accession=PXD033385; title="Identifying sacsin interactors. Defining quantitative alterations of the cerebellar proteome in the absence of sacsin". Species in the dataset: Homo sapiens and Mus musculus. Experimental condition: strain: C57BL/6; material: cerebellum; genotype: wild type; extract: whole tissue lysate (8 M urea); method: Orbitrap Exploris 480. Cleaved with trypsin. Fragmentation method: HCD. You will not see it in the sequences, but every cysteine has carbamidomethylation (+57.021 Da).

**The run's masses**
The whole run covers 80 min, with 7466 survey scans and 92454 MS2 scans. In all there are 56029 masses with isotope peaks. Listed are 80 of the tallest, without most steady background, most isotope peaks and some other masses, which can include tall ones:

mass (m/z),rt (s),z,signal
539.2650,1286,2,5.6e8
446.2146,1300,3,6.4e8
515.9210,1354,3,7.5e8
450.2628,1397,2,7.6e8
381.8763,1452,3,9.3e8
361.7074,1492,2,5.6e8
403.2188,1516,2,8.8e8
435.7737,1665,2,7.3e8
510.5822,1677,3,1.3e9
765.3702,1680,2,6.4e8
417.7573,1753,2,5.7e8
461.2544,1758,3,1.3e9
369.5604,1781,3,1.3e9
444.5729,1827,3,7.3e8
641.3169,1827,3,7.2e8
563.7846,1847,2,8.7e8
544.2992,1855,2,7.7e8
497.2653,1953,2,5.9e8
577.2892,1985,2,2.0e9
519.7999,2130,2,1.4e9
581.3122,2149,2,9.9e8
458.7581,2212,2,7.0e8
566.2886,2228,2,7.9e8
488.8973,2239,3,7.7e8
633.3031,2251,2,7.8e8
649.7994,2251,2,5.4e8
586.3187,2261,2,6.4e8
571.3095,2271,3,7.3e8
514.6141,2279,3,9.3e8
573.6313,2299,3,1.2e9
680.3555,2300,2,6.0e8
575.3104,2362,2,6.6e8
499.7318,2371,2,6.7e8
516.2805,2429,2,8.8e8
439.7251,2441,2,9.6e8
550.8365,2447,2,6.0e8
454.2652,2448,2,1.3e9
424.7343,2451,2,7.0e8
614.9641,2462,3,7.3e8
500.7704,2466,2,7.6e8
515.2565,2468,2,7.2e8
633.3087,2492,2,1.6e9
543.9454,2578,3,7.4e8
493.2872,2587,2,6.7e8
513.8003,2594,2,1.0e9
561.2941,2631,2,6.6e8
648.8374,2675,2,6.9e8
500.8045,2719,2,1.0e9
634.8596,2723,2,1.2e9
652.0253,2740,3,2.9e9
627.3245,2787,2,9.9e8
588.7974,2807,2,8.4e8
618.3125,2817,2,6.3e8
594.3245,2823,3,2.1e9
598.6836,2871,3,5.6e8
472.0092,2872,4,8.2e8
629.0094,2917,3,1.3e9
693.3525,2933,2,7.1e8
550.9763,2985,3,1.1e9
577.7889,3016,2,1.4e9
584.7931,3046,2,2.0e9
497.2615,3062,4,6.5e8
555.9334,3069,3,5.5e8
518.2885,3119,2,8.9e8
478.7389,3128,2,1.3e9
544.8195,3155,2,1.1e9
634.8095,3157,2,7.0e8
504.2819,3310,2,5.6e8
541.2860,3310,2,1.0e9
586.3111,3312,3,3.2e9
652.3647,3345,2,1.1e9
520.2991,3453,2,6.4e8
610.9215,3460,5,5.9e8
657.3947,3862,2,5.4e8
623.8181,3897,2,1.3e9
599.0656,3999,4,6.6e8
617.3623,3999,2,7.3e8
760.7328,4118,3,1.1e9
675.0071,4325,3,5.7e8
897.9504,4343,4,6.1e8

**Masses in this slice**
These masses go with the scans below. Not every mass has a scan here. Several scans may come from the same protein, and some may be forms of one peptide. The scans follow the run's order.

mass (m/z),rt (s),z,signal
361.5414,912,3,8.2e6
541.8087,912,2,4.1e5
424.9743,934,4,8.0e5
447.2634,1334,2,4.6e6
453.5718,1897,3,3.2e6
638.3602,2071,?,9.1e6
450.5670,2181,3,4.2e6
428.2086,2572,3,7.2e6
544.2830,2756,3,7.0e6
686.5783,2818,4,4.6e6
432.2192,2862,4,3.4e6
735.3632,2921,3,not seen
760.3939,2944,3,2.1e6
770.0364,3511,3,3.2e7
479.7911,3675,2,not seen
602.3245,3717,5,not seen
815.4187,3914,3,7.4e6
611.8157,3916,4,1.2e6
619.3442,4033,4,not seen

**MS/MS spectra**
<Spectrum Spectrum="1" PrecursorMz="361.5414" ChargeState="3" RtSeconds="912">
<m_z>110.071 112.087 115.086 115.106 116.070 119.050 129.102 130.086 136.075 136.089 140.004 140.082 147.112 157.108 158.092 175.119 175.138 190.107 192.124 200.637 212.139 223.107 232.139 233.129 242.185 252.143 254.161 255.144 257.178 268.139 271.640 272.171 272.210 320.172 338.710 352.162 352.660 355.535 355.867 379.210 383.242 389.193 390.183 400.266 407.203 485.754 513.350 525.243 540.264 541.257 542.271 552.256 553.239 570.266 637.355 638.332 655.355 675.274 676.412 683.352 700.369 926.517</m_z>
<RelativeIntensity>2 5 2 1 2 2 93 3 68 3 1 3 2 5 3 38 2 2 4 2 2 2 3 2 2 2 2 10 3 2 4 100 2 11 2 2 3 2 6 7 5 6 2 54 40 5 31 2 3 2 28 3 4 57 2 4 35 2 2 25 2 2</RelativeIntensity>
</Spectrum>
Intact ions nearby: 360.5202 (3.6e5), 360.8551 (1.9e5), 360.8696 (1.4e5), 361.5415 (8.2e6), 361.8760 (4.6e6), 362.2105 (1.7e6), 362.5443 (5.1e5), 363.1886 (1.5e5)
Candidates:
1. RYSYLKPR (prob. 99%)
Source protein: ATP synthase F(0) complex subunit e, mitochondrial (Atp5me, Q06185)
Labelled peaks: 272.171 y2+, 136.075 imm(Y), 570.266 b4+, 400.266 y3+, 407.203 b3+, 175.119 y1+, 655.355 a5+, 513.350 y4+, 542.271 a4+, 683.352 b5+, 320.172 b2+, 255.144 y2-NH3+, 379.210 a3+, 389.193 b3-H2O+, 355.867 parent-NH3+++, 157.108 y1-H2O+, 383.242 y3-NH3+, 112.087 imm(R-NH3), 192.124 y3-NH3++, 553.239 b4-NH3+, 257.178 y4++, 158.092 y1-NH3+, 552.256 b4-H2O+, 254.161 y2-H2O+, 338.710 y5++, 355.535 parent-H2O+++, 242.185 LK internal, 676.412 y5+, 200.637 y3++

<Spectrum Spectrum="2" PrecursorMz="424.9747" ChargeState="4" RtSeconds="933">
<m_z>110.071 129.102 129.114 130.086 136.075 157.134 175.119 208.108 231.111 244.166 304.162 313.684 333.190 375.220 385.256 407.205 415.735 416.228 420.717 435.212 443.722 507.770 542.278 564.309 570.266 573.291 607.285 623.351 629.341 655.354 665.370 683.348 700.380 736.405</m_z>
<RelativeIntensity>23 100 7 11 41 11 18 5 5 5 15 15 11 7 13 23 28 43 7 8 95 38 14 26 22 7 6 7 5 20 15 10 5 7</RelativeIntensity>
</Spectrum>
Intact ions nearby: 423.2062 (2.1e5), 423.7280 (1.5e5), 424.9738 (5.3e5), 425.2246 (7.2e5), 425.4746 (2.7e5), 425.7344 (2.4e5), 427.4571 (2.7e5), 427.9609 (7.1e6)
Compared with scan 1, the neutral mass is about 614.27 Da heavier. The peaks in common include scan 1's b3+, b4+, b5+ and y1+. Moved by the same mass, divided by the ion's charge: scan 1's y3++ to 507.770 (y8++ here), y4++ to 564.309 (y9++ here).
Candidates:
1. RYSYLKPRAEEER (prob. 99%)
Source protein: ATP synthase F(0) complex subunit e, mitochondrial (Atp5me, Q06185)
Labelled peaks: 443.722 y7++, 136.075 imm(Y), 507.770 y8++, 564.309 y9++, 407.205 b3+, 570.266 b4+, 655.354 a5+, 175.119 y1+, 304.162 y2+, 683.348 b5+, 435.212 y7-NH3++, 420.717 parent-NH3++++, 129.114 a1+

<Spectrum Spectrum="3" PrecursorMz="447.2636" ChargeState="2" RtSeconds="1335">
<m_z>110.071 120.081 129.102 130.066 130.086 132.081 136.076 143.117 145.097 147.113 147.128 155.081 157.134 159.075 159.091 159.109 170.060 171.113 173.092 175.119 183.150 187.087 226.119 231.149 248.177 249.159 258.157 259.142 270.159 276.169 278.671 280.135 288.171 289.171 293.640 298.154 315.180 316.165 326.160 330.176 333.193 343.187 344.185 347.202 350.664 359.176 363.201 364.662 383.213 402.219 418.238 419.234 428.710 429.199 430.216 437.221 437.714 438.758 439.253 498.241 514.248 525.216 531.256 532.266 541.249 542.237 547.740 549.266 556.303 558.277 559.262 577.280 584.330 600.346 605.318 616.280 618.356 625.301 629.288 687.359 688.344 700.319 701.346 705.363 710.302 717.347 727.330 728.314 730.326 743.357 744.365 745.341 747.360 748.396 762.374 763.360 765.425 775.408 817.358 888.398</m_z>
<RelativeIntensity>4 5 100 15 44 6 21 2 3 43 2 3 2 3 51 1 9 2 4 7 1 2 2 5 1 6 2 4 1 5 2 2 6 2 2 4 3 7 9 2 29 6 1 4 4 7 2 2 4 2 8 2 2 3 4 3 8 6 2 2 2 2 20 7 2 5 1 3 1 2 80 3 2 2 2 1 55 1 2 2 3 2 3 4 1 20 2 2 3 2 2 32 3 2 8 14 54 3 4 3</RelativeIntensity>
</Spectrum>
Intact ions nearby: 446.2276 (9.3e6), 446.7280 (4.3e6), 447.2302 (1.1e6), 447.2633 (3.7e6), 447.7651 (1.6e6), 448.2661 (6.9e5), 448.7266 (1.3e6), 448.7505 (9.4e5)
Candidates:
1. KFSLAATR (prob. 99%)
Source protein: Tropomodulin-2 (Tmod2, Q9JKK7)
Labelled peaks: 618.356 b6+, 765.425 y7+, 418.238 y4+, 175.119 y1+, 120.081 imm(F), 276.169 b2+, 347.202 y3+, 383.213 y7++, 259.142 b2-NH3+, 330.176 y3-NH3+, 748.396 y7-NH3+, 600.346 b6-H2O+, 363.201 b3+, 258.157 b2-H2O+, 248.177 a2+
Probably mixed in: YLATASTMDHAR, 3+, precursor 446.21. Ions: 498.241 y4+, 730.326 y6+, 817.358 y7+, 888.398 y8+

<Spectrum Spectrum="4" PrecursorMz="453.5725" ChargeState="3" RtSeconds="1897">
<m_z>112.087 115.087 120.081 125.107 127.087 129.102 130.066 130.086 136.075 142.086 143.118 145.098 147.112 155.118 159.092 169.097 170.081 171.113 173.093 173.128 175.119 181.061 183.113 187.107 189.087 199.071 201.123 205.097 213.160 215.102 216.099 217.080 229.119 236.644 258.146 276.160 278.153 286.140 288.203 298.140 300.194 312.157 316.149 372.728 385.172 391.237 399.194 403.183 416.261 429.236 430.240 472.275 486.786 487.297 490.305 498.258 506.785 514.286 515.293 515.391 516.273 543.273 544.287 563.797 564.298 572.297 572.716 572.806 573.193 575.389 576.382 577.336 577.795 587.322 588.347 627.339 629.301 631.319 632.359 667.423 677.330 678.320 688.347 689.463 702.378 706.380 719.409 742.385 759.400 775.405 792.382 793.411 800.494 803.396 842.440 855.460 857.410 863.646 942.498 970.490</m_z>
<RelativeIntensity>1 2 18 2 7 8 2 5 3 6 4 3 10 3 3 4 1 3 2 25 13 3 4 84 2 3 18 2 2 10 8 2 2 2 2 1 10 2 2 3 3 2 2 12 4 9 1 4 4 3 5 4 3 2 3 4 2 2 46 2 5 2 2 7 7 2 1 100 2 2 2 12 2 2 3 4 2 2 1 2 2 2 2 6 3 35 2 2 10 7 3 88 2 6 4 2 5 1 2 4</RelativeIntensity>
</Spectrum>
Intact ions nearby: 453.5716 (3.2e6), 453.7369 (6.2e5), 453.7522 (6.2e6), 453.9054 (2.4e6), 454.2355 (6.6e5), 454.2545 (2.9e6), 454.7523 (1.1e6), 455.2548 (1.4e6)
Candidates:
1. DVDGLDRTAGAIR (prob. 99%)
Source protein: Catenin alpha-1 (Ctnna1, P26231)
Labelled peaks: 572.806 y11++, 187.107 a2+, 515.293 y10++, 201.123 LD-CO internal, 175.119 y1+, 372.728 y7++, 215.102 b2+, 564.298 y11-NH3++, 563.797 y11-H2O++, 430.240 y8++, 416.261 y4+, 143.118 GL-CO internal, 842.440 y8-NH3+, 486.786 y9++, 145.098 TA-CO internal, 588.347 y6+, 171.113 GL internal, 288.203 y2+, 487.297 y5+, 229.119 LD internal, 173.093 TA internal, 506.785 y10-NH3++, 286.140 DGL internal, 112.087 imm(R-NH3)

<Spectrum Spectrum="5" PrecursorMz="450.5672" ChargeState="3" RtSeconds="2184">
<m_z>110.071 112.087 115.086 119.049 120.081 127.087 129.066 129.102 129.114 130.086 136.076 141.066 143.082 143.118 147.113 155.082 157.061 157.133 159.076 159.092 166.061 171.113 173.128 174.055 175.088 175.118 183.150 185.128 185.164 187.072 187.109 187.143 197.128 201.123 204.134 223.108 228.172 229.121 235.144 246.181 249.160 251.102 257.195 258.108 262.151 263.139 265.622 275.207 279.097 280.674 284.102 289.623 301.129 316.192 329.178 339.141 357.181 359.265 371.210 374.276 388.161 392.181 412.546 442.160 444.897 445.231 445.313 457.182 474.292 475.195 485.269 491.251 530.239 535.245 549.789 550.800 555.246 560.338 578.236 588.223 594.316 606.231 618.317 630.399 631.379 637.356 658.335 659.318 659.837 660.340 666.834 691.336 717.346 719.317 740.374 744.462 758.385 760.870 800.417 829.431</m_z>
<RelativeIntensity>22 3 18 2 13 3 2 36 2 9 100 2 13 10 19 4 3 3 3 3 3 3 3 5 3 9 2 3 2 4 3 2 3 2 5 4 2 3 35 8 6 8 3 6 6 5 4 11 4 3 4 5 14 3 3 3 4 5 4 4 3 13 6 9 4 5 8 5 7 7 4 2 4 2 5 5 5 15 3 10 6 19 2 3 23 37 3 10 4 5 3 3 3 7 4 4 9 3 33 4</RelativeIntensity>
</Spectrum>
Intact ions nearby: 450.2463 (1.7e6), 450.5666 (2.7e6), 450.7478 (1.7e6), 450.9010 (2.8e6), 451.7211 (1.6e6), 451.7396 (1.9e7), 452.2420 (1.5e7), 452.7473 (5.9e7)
Candidates:
1. YHSSMIADAVKK (prob. 99%)
Source protein: Isocitrate dehydrogenase [NAD] subunit, mitochondrial (Idh3b, Q91VA7)
Labelled peaks: 136.076 imm(Y), 129.102 y1-H2O+, 631.379 y6+, 110.071 imm(H), 606.231 b5+, 147.113 y1+, 560.338 y5+, 301.129 b2+, 275.207 y2+, 588.223 b5-H2O+, 130.086 y1-NH3+, 445.313 y4+, 719.317 b6+, 475.195 b4+, 258.108 ADA internal, 445.231 parent-NH3+++ iso1, 457.182 b4-H2O+, 744.462 y7+, 374.276 y3+, 444.897 parent-NH3+++, 280.674 y5++, 316.192 y6++, 578.236 a5+, 257.195 y2-H2O+, 388.161 b3+

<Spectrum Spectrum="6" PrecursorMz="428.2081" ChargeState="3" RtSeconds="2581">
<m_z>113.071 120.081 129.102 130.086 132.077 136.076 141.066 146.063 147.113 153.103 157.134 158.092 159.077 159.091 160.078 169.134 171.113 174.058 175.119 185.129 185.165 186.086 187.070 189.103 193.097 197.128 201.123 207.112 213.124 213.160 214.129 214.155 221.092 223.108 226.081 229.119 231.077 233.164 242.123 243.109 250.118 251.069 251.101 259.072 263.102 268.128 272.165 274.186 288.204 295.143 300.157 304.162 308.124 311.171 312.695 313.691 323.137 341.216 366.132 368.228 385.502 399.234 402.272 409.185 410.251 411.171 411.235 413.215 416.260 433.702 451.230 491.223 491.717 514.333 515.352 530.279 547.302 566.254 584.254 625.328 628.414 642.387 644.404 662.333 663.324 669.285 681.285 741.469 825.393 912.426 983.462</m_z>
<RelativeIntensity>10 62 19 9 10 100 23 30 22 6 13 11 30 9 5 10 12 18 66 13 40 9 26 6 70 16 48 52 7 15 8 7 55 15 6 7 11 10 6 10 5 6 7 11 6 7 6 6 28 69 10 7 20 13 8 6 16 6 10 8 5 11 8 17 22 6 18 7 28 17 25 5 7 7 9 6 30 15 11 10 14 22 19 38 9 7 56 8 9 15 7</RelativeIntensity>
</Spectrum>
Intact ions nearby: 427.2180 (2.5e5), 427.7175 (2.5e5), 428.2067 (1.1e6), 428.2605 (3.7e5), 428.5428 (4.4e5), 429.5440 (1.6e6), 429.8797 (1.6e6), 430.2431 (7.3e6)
Candidates:
1. GELASYDMQLR (prob. 99%)
Source protein: Isocitrate dehydrogenase [NAD] subunit, mitochondrial (Idh3b, Q91VA7)
Labelled peaks: 136.076 imm(Y), 175.119 y1+, 662.333 y5+, 159.077 a2+, 547.302 y4+, 416.260 y3+, 288.204 y2+, 187.070 b2+, 912.426 y7+, 399.234 y3-NH3+, 158.092 y1-NH3+, 300.157 b3+, 366.132 SYD internal, 825.393 y6+, 983.462 y8+, 530.279 y4-NH3+, 160.078 a2+ iso1

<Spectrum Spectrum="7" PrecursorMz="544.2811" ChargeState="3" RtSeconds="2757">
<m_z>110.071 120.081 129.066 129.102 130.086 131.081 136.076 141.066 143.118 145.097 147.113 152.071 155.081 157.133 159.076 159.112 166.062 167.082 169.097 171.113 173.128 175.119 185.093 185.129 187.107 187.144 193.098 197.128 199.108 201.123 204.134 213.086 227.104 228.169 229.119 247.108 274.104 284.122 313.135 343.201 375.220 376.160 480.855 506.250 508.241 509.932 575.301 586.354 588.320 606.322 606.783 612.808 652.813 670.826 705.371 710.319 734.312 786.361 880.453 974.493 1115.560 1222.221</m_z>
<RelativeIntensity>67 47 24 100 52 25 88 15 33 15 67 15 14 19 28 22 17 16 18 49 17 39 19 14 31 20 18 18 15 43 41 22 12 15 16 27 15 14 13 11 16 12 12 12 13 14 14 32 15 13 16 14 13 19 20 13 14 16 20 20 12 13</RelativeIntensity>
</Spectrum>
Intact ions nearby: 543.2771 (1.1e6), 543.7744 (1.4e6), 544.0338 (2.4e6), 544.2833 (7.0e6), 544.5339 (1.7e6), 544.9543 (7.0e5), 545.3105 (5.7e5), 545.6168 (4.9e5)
Candidates: no peptide assigned

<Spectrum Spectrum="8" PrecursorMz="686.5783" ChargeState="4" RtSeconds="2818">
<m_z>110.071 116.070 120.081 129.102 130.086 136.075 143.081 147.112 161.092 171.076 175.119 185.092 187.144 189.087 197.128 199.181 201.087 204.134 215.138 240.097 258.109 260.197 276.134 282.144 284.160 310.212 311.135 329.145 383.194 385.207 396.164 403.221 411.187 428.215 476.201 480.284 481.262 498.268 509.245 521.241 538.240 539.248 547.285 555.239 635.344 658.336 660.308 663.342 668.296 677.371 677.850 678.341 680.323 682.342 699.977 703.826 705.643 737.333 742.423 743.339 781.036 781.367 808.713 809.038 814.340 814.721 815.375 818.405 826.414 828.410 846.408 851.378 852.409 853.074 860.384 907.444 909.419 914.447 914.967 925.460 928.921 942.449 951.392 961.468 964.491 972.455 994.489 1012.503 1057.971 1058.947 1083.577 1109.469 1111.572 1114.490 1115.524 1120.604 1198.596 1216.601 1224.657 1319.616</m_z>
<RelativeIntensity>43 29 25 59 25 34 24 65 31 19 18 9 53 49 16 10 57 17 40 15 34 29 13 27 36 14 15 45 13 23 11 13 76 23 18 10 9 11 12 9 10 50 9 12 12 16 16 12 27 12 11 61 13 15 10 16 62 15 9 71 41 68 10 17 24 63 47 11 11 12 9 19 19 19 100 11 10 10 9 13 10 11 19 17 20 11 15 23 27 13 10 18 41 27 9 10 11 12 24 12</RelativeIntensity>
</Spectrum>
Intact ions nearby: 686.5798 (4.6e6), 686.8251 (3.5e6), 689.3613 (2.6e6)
Candidates:
1. STLTLLGNSHPSESPLGTHEFCSSGK (prob. 99%)
Source protein: Tensin-3 (Tns3, Q5SSZ5)
Labelled peaks: 860.384 y16++, 743.339 y21+++, 781.367 y22+++ iso1, 147.112 y1+, 814.721 y23+++, 705.643 y20+++, 129.102 y1-H2O+, 189.087 b2+, 110.071 imm(H), 781.036 y22+++, 284.160 b3-H2O+, 161.092 a2+, 1057.971 y20++, 1114.490 y21++, 120.081 imm(F), 130.086 y1-NH3+, 814.340 y7+, 385.207 b4-H2O+, 171.076 b2-H2O+, 851.378 y16-H2O++, 852.409 y24+++, 951.392 y8+, 476.201 y8++, 1109.469 y10+, 204.134 y2+, 660.308 y12++, 703.826 y13++, 403.221 b4+, 1319.616 y12+, 555.239 y10++, 396.164 GNSH internal, 928.921 y17++

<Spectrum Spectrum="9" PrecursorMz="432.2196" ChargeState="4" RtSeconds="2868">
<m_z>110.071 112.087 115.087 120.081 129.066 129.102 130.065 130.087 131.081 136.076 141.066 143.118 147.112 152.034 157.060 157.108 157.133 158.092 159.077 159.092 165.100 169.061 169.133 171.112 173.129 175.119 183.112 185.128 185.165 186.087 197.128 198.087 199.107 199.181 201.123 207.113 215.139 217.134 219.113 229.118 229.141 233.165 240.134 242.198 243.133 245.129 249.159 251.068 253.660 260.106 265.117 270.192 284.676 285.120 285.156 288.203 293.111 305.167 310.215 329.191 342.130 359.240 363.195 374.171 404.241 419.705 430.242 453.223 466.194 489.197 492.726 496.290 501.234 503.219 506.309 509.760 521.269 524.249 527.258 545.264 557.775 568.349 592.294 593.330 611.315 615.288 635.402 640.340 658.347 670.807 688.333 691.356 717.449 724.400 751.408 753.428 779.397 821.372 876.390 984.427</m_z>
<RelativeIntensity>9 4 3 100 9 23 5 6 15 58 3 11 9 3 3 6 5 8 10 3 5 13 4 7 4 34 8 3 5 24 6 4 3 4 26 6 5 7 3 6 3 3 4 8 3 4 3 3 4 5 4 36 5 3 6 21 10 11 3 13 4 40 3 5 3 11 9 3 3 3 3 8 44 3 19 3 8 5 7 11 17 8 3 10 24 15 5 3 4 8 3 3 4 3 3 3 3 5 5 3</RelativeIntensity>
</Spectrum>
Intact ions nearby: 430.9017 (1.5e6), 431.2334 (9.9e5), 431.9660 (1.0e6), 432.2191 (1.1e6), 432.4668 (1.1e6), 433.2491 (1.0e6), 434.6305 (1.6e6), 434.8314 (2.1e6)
Candidates:
1. GQMQKPFEDASFALR picked at isotope +1 (prob. 90%)
Source protein: Peptidyl-prolyl cis-trans isomerase NIMA-interacting 1 (Pin1, Q9QUR7)
Labelled peaks: 120.081 imm(F), 359.240 y3+, 270.192 y2-H2O+, 175.119 y1+, 186.087 b2+, 288.203 y2+, 506.309 y4+, 169.061 b2-NH3+, 593.330 y5+, 158.092 a2+, 157.108 y1-H2O+, 374.171 PFE internal, 112.087 imm(R-NH3), 253.660 y4++, 489.197 PFED internal, 779.397 y7+

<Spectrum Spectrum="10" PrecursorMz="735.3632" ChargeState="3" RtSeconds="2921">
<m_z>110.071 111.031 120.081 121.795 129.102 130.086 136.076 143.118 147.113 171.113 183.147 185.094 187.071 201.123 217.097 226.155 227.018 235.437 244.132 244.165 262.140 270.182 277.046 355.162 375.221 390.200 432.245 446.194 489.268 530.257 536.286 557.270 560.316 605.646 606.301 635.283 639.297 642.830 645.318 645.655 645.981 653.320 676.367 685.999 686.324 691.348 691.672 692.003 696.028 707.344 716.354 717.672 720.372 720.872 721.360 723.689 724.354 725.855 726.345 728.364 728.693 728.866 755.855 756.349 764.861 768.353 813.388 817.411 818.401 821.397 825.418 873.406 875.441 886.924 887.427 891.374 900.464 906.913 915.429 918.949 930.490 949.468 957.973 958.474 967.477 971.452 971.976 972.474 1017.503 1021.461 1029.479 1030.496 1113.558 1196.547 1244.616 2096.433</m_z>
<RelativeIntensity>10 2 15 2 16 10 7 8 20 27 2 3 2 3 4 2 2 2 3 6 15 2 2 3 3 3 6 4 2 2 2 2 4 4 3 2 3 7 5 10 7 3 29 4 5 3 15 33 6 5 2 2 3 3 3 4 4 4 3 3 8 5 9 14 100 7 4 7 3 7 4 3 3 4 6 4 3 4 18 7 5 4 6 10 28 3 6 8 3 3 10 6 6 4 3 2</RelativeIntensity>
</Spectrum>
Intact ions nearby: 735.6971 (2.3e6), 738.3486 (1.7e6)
Candidates:
1. QRGREGPVQFEEDPFGLDK (prob. 99%)
Source protein: SNW domain-containing protein 1 (Snw1, Q9CSN1)
Labelled peaks: 764.861 b13++, 676.367 y6+, 171.113 GL internal, 147.113 y1+, 915.429 b16++, 129.102 y1-H2O+, 262.140 y2+, 120.081 imm(F), 756.349 b13-NH3++, 130.086 y1-NH3+, 1029.479 b18++, 755.855 b13-H2O++, 972.474 b17++ iso1, 143.118 GL-CO internal, 642.830 b11++, 432.245 y4+, 971.976 b17++, 887.427 b15++ iso1, 707.344 b12++, 813.388 b14++, 1196.547 y10+, 906.913 b16-NH3++, 886.924 b15++, 375.221 y3+, 244.132 y2-H2O+, 187.071 EG internal

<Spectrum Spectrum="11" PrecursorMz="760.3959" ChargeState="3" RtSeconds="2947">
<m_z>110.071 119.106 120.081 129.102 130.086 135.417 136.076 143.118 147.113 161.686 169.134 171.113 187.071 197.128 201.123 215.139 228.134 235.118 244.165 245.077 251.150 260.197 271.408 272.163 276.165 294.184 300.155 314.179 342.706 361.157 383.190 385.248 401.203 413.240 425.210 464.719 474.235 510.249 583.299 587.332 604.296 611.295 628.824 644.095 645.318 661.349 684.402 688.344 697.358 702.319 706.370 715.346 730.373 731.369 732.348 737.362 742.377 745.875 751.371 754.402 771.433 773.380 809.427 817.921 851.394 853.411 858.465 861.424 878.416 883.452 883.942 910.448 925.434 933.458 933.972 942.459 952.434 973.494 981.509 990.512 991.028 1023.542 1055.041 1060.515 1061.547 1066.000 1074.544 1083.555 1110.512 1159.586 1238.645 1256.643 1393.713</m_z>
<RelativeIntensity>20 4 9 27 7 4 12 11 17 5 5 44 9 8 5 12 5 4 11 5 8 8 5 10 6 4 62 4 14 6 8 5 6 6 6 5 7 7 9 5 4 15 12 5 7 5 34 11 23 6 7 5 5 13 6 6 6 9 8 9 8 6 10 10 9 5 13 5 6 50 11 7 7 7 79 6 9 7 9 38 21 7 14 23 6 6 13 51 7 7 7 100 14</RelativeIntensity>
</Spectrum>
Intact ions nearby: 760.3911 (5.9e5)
Candidates:
1. LGELTMQLHPVSDSSPAGAQIK (prob. 99%)
Source protein: Isoform 3 of BPTF-associated chromatin complex component 1 (Bacc1, Q9DCT6-3) (or a close relative)
Labelled peaks: 1256.643 y13+, 933.972 y18++, 300.155 b3+, 1083.555 y21++, 883.452 y17++, 171.113 b2+, 990.512 y19++, 684.402 y7+, 129.102 y1-H2O+, 1060.515 y11+, 697.358 y14++, 110.071 imm(H), 147.113 y1+, 342.706 y7++, 1055.041 y20++, 1393.713 y14+, 1074.544 y21-H2O++, 858.465 y9+, 215.139 LT internal, 628.824 y13++, 688.344 y14-H2O++, 143.118 a2+, 272.163 a3+, 809.427 y16-NH3++, 817.921 y16++, 187.071 GE internal, 745.875 b14-H2O++, 981.509 y19-H2O++, 754.402 parent-H2O+++, 197.128 PV internal, 251.150 LH internal, 260.197 y2+, 771.433 y8+, 130.086 y1-NH3+, 474.235 LTMQ internal, 1159.586 y12+, 1238.645 y13-H2O+, 973.494 y10+, 510.249 MQLH internal, 645.318 b6+, 1023.542 b9+, 413.240 b4+, 773.380 b7+, 425.210 PAGAQ internal, 401.203 GELT internal, 169.134 PV-CO internal, 294.184 y6++, 235.118 HP internal

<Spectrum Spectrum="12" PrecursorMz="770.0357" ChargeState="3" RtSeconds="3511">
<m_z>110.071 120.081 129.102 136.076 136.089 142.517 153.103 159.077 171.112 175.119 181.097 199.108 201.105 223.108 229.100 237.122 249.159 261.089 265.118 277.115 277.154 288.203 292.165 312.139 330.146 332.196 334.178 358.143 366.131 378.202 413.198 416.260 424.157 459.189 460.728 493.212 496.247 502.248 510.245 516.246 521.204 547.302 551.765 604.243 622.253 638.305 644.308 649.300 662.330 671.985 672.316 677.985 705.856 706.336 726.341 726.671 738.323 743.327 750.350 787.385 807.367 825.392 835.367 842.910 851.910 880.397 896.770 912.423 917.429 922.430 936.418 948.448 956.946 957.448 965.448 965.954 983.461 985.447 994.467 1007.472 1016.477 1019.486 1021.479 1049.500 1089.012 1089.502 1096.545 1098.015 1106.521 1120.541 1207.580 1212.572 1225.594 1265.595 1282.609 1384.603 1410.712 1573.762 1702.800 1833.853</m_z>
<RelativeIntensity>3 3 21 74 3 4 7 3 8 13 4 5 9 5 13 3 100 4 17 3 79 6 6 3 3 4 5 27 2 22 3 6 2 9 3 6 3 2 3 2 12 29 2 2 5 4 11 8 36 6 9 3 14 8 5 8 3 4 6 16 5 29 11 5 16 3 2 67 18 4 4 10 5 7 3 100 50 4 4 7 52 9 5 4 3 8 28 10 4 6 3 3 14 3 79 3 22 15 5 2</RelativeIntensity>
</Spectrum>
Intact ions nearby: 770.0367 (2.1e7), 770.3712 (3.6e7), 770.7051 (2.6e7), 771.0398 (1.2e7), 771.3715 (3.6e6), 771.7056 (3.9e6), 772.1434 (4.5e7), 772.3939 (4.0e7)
Compared with scan 6, the neutral mass is about 1025.48 Da heavier. The peaks in common include scan 6's y1+, y2+, y3+, y4+, y5+, y6+, y7+ and y8+.
Candidates:
1. IYTPMEYKGELASYDMQLR (prob. 99%)
Source protein: Isocitrate dehydrogenase [NAD] subunit, mitochondrial (Idh3b, Q91VA7)
Labelled peaks: 249.159 a2+, 965.954 y16++, 277.154 b2+, 1282.609 y11+, 136.076 imm(Y), 912.423 y7+, 1016.477 y17++, 983.461 y8+, 662.330 y5+, 825.392 y6+, 547.302 y4+, 1096.545 y9+, 358.143 PME internal, 1410.712 y12+, 378.202 b3+, 917.429 y15++, 265.118 YT internal, 787.385 y13++, 851.910 y14++, 1573.762 y13+, 1225.594 y10+, 705.856 y12++, 175.119 y1+, 229.100 PM internal, 521.204 PMEY internal, 644.308 y16+++, 1098.015 y18++, 459.189 TPME internal, 201.105 PM-CO internal, 1089.502 y18-NH3++, 171.112 TP-CO internal, 649.300 PMEYK internal, 1007.472 y17-H2O++, 957.448 y16-NH3++, 292.165 YK internal, 416.260 y3+, 288.203 y2+, 493.212 YTPM internal, 956.946 y16-H2O++, 1702.800 y14+, 842.910 y14-H2O++, 199.108 TP internal, 261.089 ME internal, 181.097 TP-H2O internal, 1089.012 y18-H2O++, 880.397 b7-H2O+, 330.146 TPM internal, 237.122 YT-CO internal, 965.448 y8-H2O+, 312.139 TPM-H2O internal, 1207.580 y10-H2O+, 677.985 y17+++, 413.198 y6++, 159.077 AS internal, 366.131 SYD internal, 1833.853 y15+

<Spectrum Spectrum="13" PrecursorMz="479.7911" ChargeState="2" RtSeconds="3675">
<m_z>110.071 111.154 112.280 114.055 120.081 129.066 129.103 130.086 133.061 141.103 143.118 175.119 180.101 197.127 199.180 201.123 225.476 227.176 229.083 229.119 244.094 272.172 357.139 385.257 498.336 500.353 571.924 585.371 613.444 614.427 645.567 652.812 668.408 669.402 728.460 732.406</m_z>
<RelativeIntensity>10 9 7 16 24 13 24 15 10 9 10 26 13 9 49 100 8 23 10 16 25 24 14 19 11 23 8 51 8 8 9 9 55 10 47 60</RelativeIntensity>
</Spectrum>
Candidates:
1. LLM[Oxidation]SLLPR (prob. 99%)
Source protein: Adenylate cyclase type 1 (Adcy1, O88444)
Labelled peaks: 732.406 y6+, 668.408 y6-CH4SO+, 585.371 y5+, 199.180 a2+, 175.119 y1+, 272.172 y2+, 227.176 b2+, 385.257 y3+, 498.336 y4+, 669.402 b6-H2O+

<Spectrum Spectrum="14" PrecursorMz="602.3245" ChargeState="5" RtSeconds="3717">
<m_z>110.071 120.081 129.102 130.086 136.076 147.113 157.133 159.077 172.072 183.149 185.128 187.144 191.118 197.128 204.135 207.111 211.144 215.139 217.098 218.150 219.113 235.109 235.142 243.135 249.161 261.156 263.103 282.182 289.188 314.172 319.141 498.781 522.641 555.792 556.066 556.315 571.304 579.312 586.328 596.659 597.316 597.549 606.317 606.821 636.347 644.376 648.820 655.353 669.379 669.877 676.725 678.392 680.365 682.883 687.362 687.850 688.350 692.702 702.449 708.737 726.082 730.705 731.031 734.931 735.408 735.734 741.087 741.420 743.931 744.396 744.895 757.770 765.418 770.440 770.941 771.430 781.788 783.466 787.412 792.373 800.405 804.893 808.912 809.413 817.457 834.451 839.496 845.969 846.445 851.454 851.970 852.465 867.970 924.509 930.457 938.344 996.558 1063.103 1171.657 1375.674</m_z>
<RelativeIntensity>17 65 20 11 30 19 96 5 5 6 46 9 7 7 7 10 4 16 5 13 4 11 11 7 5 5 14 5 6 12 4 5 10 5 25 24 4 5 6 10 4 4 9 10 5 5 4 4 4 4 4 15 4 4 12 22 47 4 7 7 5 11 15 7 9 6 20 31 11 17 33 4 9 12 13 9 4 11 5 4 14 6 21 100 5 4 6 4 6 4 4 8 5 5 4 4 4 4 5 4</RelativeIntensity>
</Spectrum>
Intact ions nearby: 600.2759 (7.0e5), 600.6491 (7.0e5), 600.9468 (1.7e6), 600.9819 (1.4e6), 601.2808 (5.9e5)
Candidates:
1. FDAGSGMATIRHPTPLALGQFHTVTLLR (prob. 90%)
Source protein: Basement membrane-specific heparan sulfate proteoglycan core protein (Hspg2, Q05793)
Labelled peaks: 120.081 imm(F), 110.071 imm(H), 678.392 y12++, 263.103 b2+, 235.109 a2+, 783.466 y14++, 522.641 y14+++, 702.449 y6+, 734.931 y13++, 586.328 y10++, 839.496 y7+, 1171.657 y10+, 757.770 y20+++, 669.877 y12-NH3++, 669.379 y12-H2O++

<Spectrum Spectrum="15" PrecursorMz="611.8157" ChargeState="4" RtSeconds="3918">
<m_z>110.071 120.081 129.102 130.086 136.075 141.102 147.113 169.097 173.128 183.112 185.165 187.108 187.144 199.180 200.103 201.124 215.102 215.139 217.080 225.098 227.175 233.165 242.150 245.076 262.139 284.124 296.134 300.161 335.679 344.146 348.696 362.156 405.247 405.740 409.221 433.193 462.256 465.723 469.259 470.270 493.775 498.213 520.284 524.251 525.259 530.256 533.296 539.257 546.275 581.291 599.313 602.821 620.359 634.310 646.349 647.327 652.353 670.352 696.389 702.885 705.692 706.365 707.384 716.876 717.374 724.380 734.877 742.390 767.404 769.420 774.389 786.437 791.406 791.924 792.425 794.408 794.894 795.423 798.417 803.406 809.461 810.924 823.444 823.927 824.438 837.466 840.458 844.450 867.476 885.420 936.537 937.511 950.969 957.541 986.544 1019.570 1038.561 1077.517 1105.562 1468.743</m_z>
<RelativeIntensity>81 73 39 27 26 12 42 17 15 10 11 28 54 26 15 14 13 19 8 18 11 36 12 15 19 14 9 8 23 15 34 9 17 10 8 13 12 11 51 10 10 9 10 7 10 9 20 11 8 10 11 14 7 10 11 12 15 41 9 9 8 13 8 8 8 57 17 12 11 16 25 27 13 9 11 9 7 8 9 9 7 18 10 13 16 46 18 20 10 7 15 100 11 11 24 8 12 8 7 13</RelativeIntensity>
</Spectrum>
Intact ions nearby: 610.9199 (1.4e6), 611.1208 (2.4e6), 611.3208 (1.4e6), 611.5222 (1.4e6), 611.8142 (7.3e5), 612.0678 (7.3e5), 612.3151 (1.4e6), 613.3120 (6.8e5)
Candidates:
1. LQQTQAQVDEVVDIM[Oxidation]RVNVDK (prob. 90%)
Source protein: Vesicle-associated membrane protein 2 (Vamp2, P63044)
Labelled peaks: 147.113 y1+, 670.352 b6+, 129.102 y1-H2O+, 130.086 y1-NH3+, 774.389 y13++, 262.139 y2+, 652.353 y11++, 602.821 y10++, 823.927 y14++, 742.390 y13-CH4SO++, 242.150 b2+, 599.313 b5+, 792.425 y14-CH4SO++ iso1, 798.417 b7+, 791.924 y14-CH4SO++, 717.374 y12++ iso1, 716.876 y12++, 620.359 y11-CH4SO++, 1105.562 y9+
Probably mixed in: LLSHCLLVTLASHHPADFTPAVHASLDK, 5+, precursor 610.92. Ions: 227.175 b2+, 462.256 y4+, 533.296 y5+, 724.380 b6+, 769.420 y7+, 837.466 b7+, 840.458 y8+, 936.537 b8+, 937.511 y9+, 1038.561 y10+, 1468.743 y14+

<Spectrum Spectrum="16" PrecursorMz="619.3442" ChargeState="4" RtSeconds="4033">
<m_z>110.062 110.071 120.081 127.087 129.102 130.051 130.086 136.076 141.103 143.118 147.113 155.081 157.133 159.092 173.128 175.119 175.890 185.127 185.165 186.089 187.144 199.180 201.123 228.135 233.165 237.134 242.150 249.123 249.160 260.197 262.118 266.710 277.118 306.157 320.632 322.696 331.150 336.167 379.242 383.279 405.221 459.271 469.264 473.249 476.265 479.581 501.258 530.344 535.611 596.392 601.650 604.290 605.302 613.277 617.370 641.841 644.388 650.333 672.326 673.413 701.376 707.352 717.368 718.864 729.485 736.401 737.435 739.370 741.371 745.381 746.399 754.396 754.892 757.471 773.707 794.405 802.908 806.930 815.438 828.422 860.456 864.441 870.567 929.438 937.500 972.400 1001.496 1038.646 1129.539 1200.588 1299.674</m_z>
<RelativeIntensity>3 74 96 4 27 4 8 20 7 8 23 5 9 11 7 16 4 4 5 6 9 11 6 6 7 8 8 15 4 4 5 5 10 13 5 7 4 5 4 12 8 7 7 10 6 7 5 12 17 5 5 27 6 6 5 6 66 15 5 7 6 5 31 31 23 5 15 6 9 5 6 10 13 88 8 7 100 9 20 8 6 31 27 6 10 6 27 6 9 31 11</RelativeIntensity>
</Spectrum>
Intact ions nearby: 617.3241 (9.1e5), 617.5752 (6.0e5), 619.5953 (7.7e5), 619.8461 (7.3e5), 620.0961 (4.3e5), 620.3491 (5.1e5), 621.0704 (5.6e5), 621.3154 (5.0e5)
Candidates:
1. RILFNLLPAHVAQHFLMSNPR (prob. 99%)
Source protein: Adenylate cyclase type 1 (Adcy1, O88444)
Labelled peaks: 802.908 y14++, 120.081 imm(F), 757.471 b6+, 110.071 imm(H), 644.388 b5+, 1200.588 y10+, 864.441 y7+, 717.368 y6+, 718.864 y12++, 1001.496 y8+, 604.290 y5+, 870.567 b7+, 535.611 y14+++, 175.119 y1+, 650.333 y11++, 737.435 b13++, 306.157 PAH internal, 754.892 y13++ iso1, 530.344 b4+, 383.279 b3+, 1299.674 y11+, 754.396 y13++, 473.249 y4+, 1129.539 y9+, 237.134 HV internal, 673.413 b12++, 479.581 y12+++, 322.696 b5++, 794.405 y14-NH3++, 476.265 PAHVA internal, 1038.646 b9+, 228.135 NL internal, 262.118 FN internal, 501.258 y8++, 745.381 y13-H2O++, 379.242 b6++, 127.087 b2-NH3++

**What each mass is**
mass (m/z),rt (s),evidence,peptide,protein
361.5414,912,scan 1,RYSYLKPR,Atp5me
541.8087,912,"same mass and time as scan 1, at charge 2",RYSYLKPR,Atp5me
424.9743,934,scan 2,RYSYLKPRAEEER,Atp5me
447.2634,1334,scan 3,KFSLAATR,Tmod2
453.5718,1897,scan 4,DVDGLDRTAGAIR,Ctnna1
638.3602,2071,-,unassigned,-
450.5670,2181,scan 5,YHSSMIADAVKK,Idh3b
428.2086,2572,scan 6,GELASYDMQLR,Idh3b
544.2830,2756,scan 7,unassigned,-
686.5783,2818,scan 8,STLTLLGNSHPSESPLGTHEFCSSGK,Tns3
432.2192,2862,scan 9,GQMQKPFEDASFALR picked at isotope +1,Pin1
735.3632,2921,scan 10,QRGREGPVQFEEDPFGLDK,Snw1
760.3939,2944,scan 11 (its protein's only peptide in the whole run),LGELTMQLHPVSDSSPAGAQIK,Bacc1 (or a close relative) (rests on one peptide)
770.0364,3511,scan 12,IYTPMEYKGELASYDMQLR,Idh3b
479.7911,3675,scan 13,LLM[Oxidation]SLLPR,Adcy1
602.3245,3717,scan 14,FDAGSGMATIRHPTPLALGQFHTVTLLR,Hspg2
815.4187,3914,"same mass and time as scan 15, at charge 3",LQQTQAQVDEVVDIM[Oxidation]RVNVDK,Vamp2
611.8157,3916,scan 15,LQQTQAQVDEVVDIM[Oxidation]RVNVDK,Vamp2
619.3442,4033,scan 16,RILFNLLPAHVAQHFLMSNPR,Adcy1

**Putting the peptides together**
- Scans 1 and 2: 2 peptides of ATP synthase F(0) complex subunit e, mitochondrial (Atp5me, Q06185). These scans cover residues 29-41 of its 71 residues.
- Scans 5, 6 and 12: 3 peptides of Isocitrate dehydrogenase [NAD] subunit, mitochondrial (Idh3b, Q91VA7). These scans cover residues 114-132 and 339-350 of its 384 residues.
- Scans 13 and 16: 2 peptides of Adenylate cyclase type 1 (Adcy1, O88444). These scans cover residues 265-272 and 834-854 of its 1118 residues.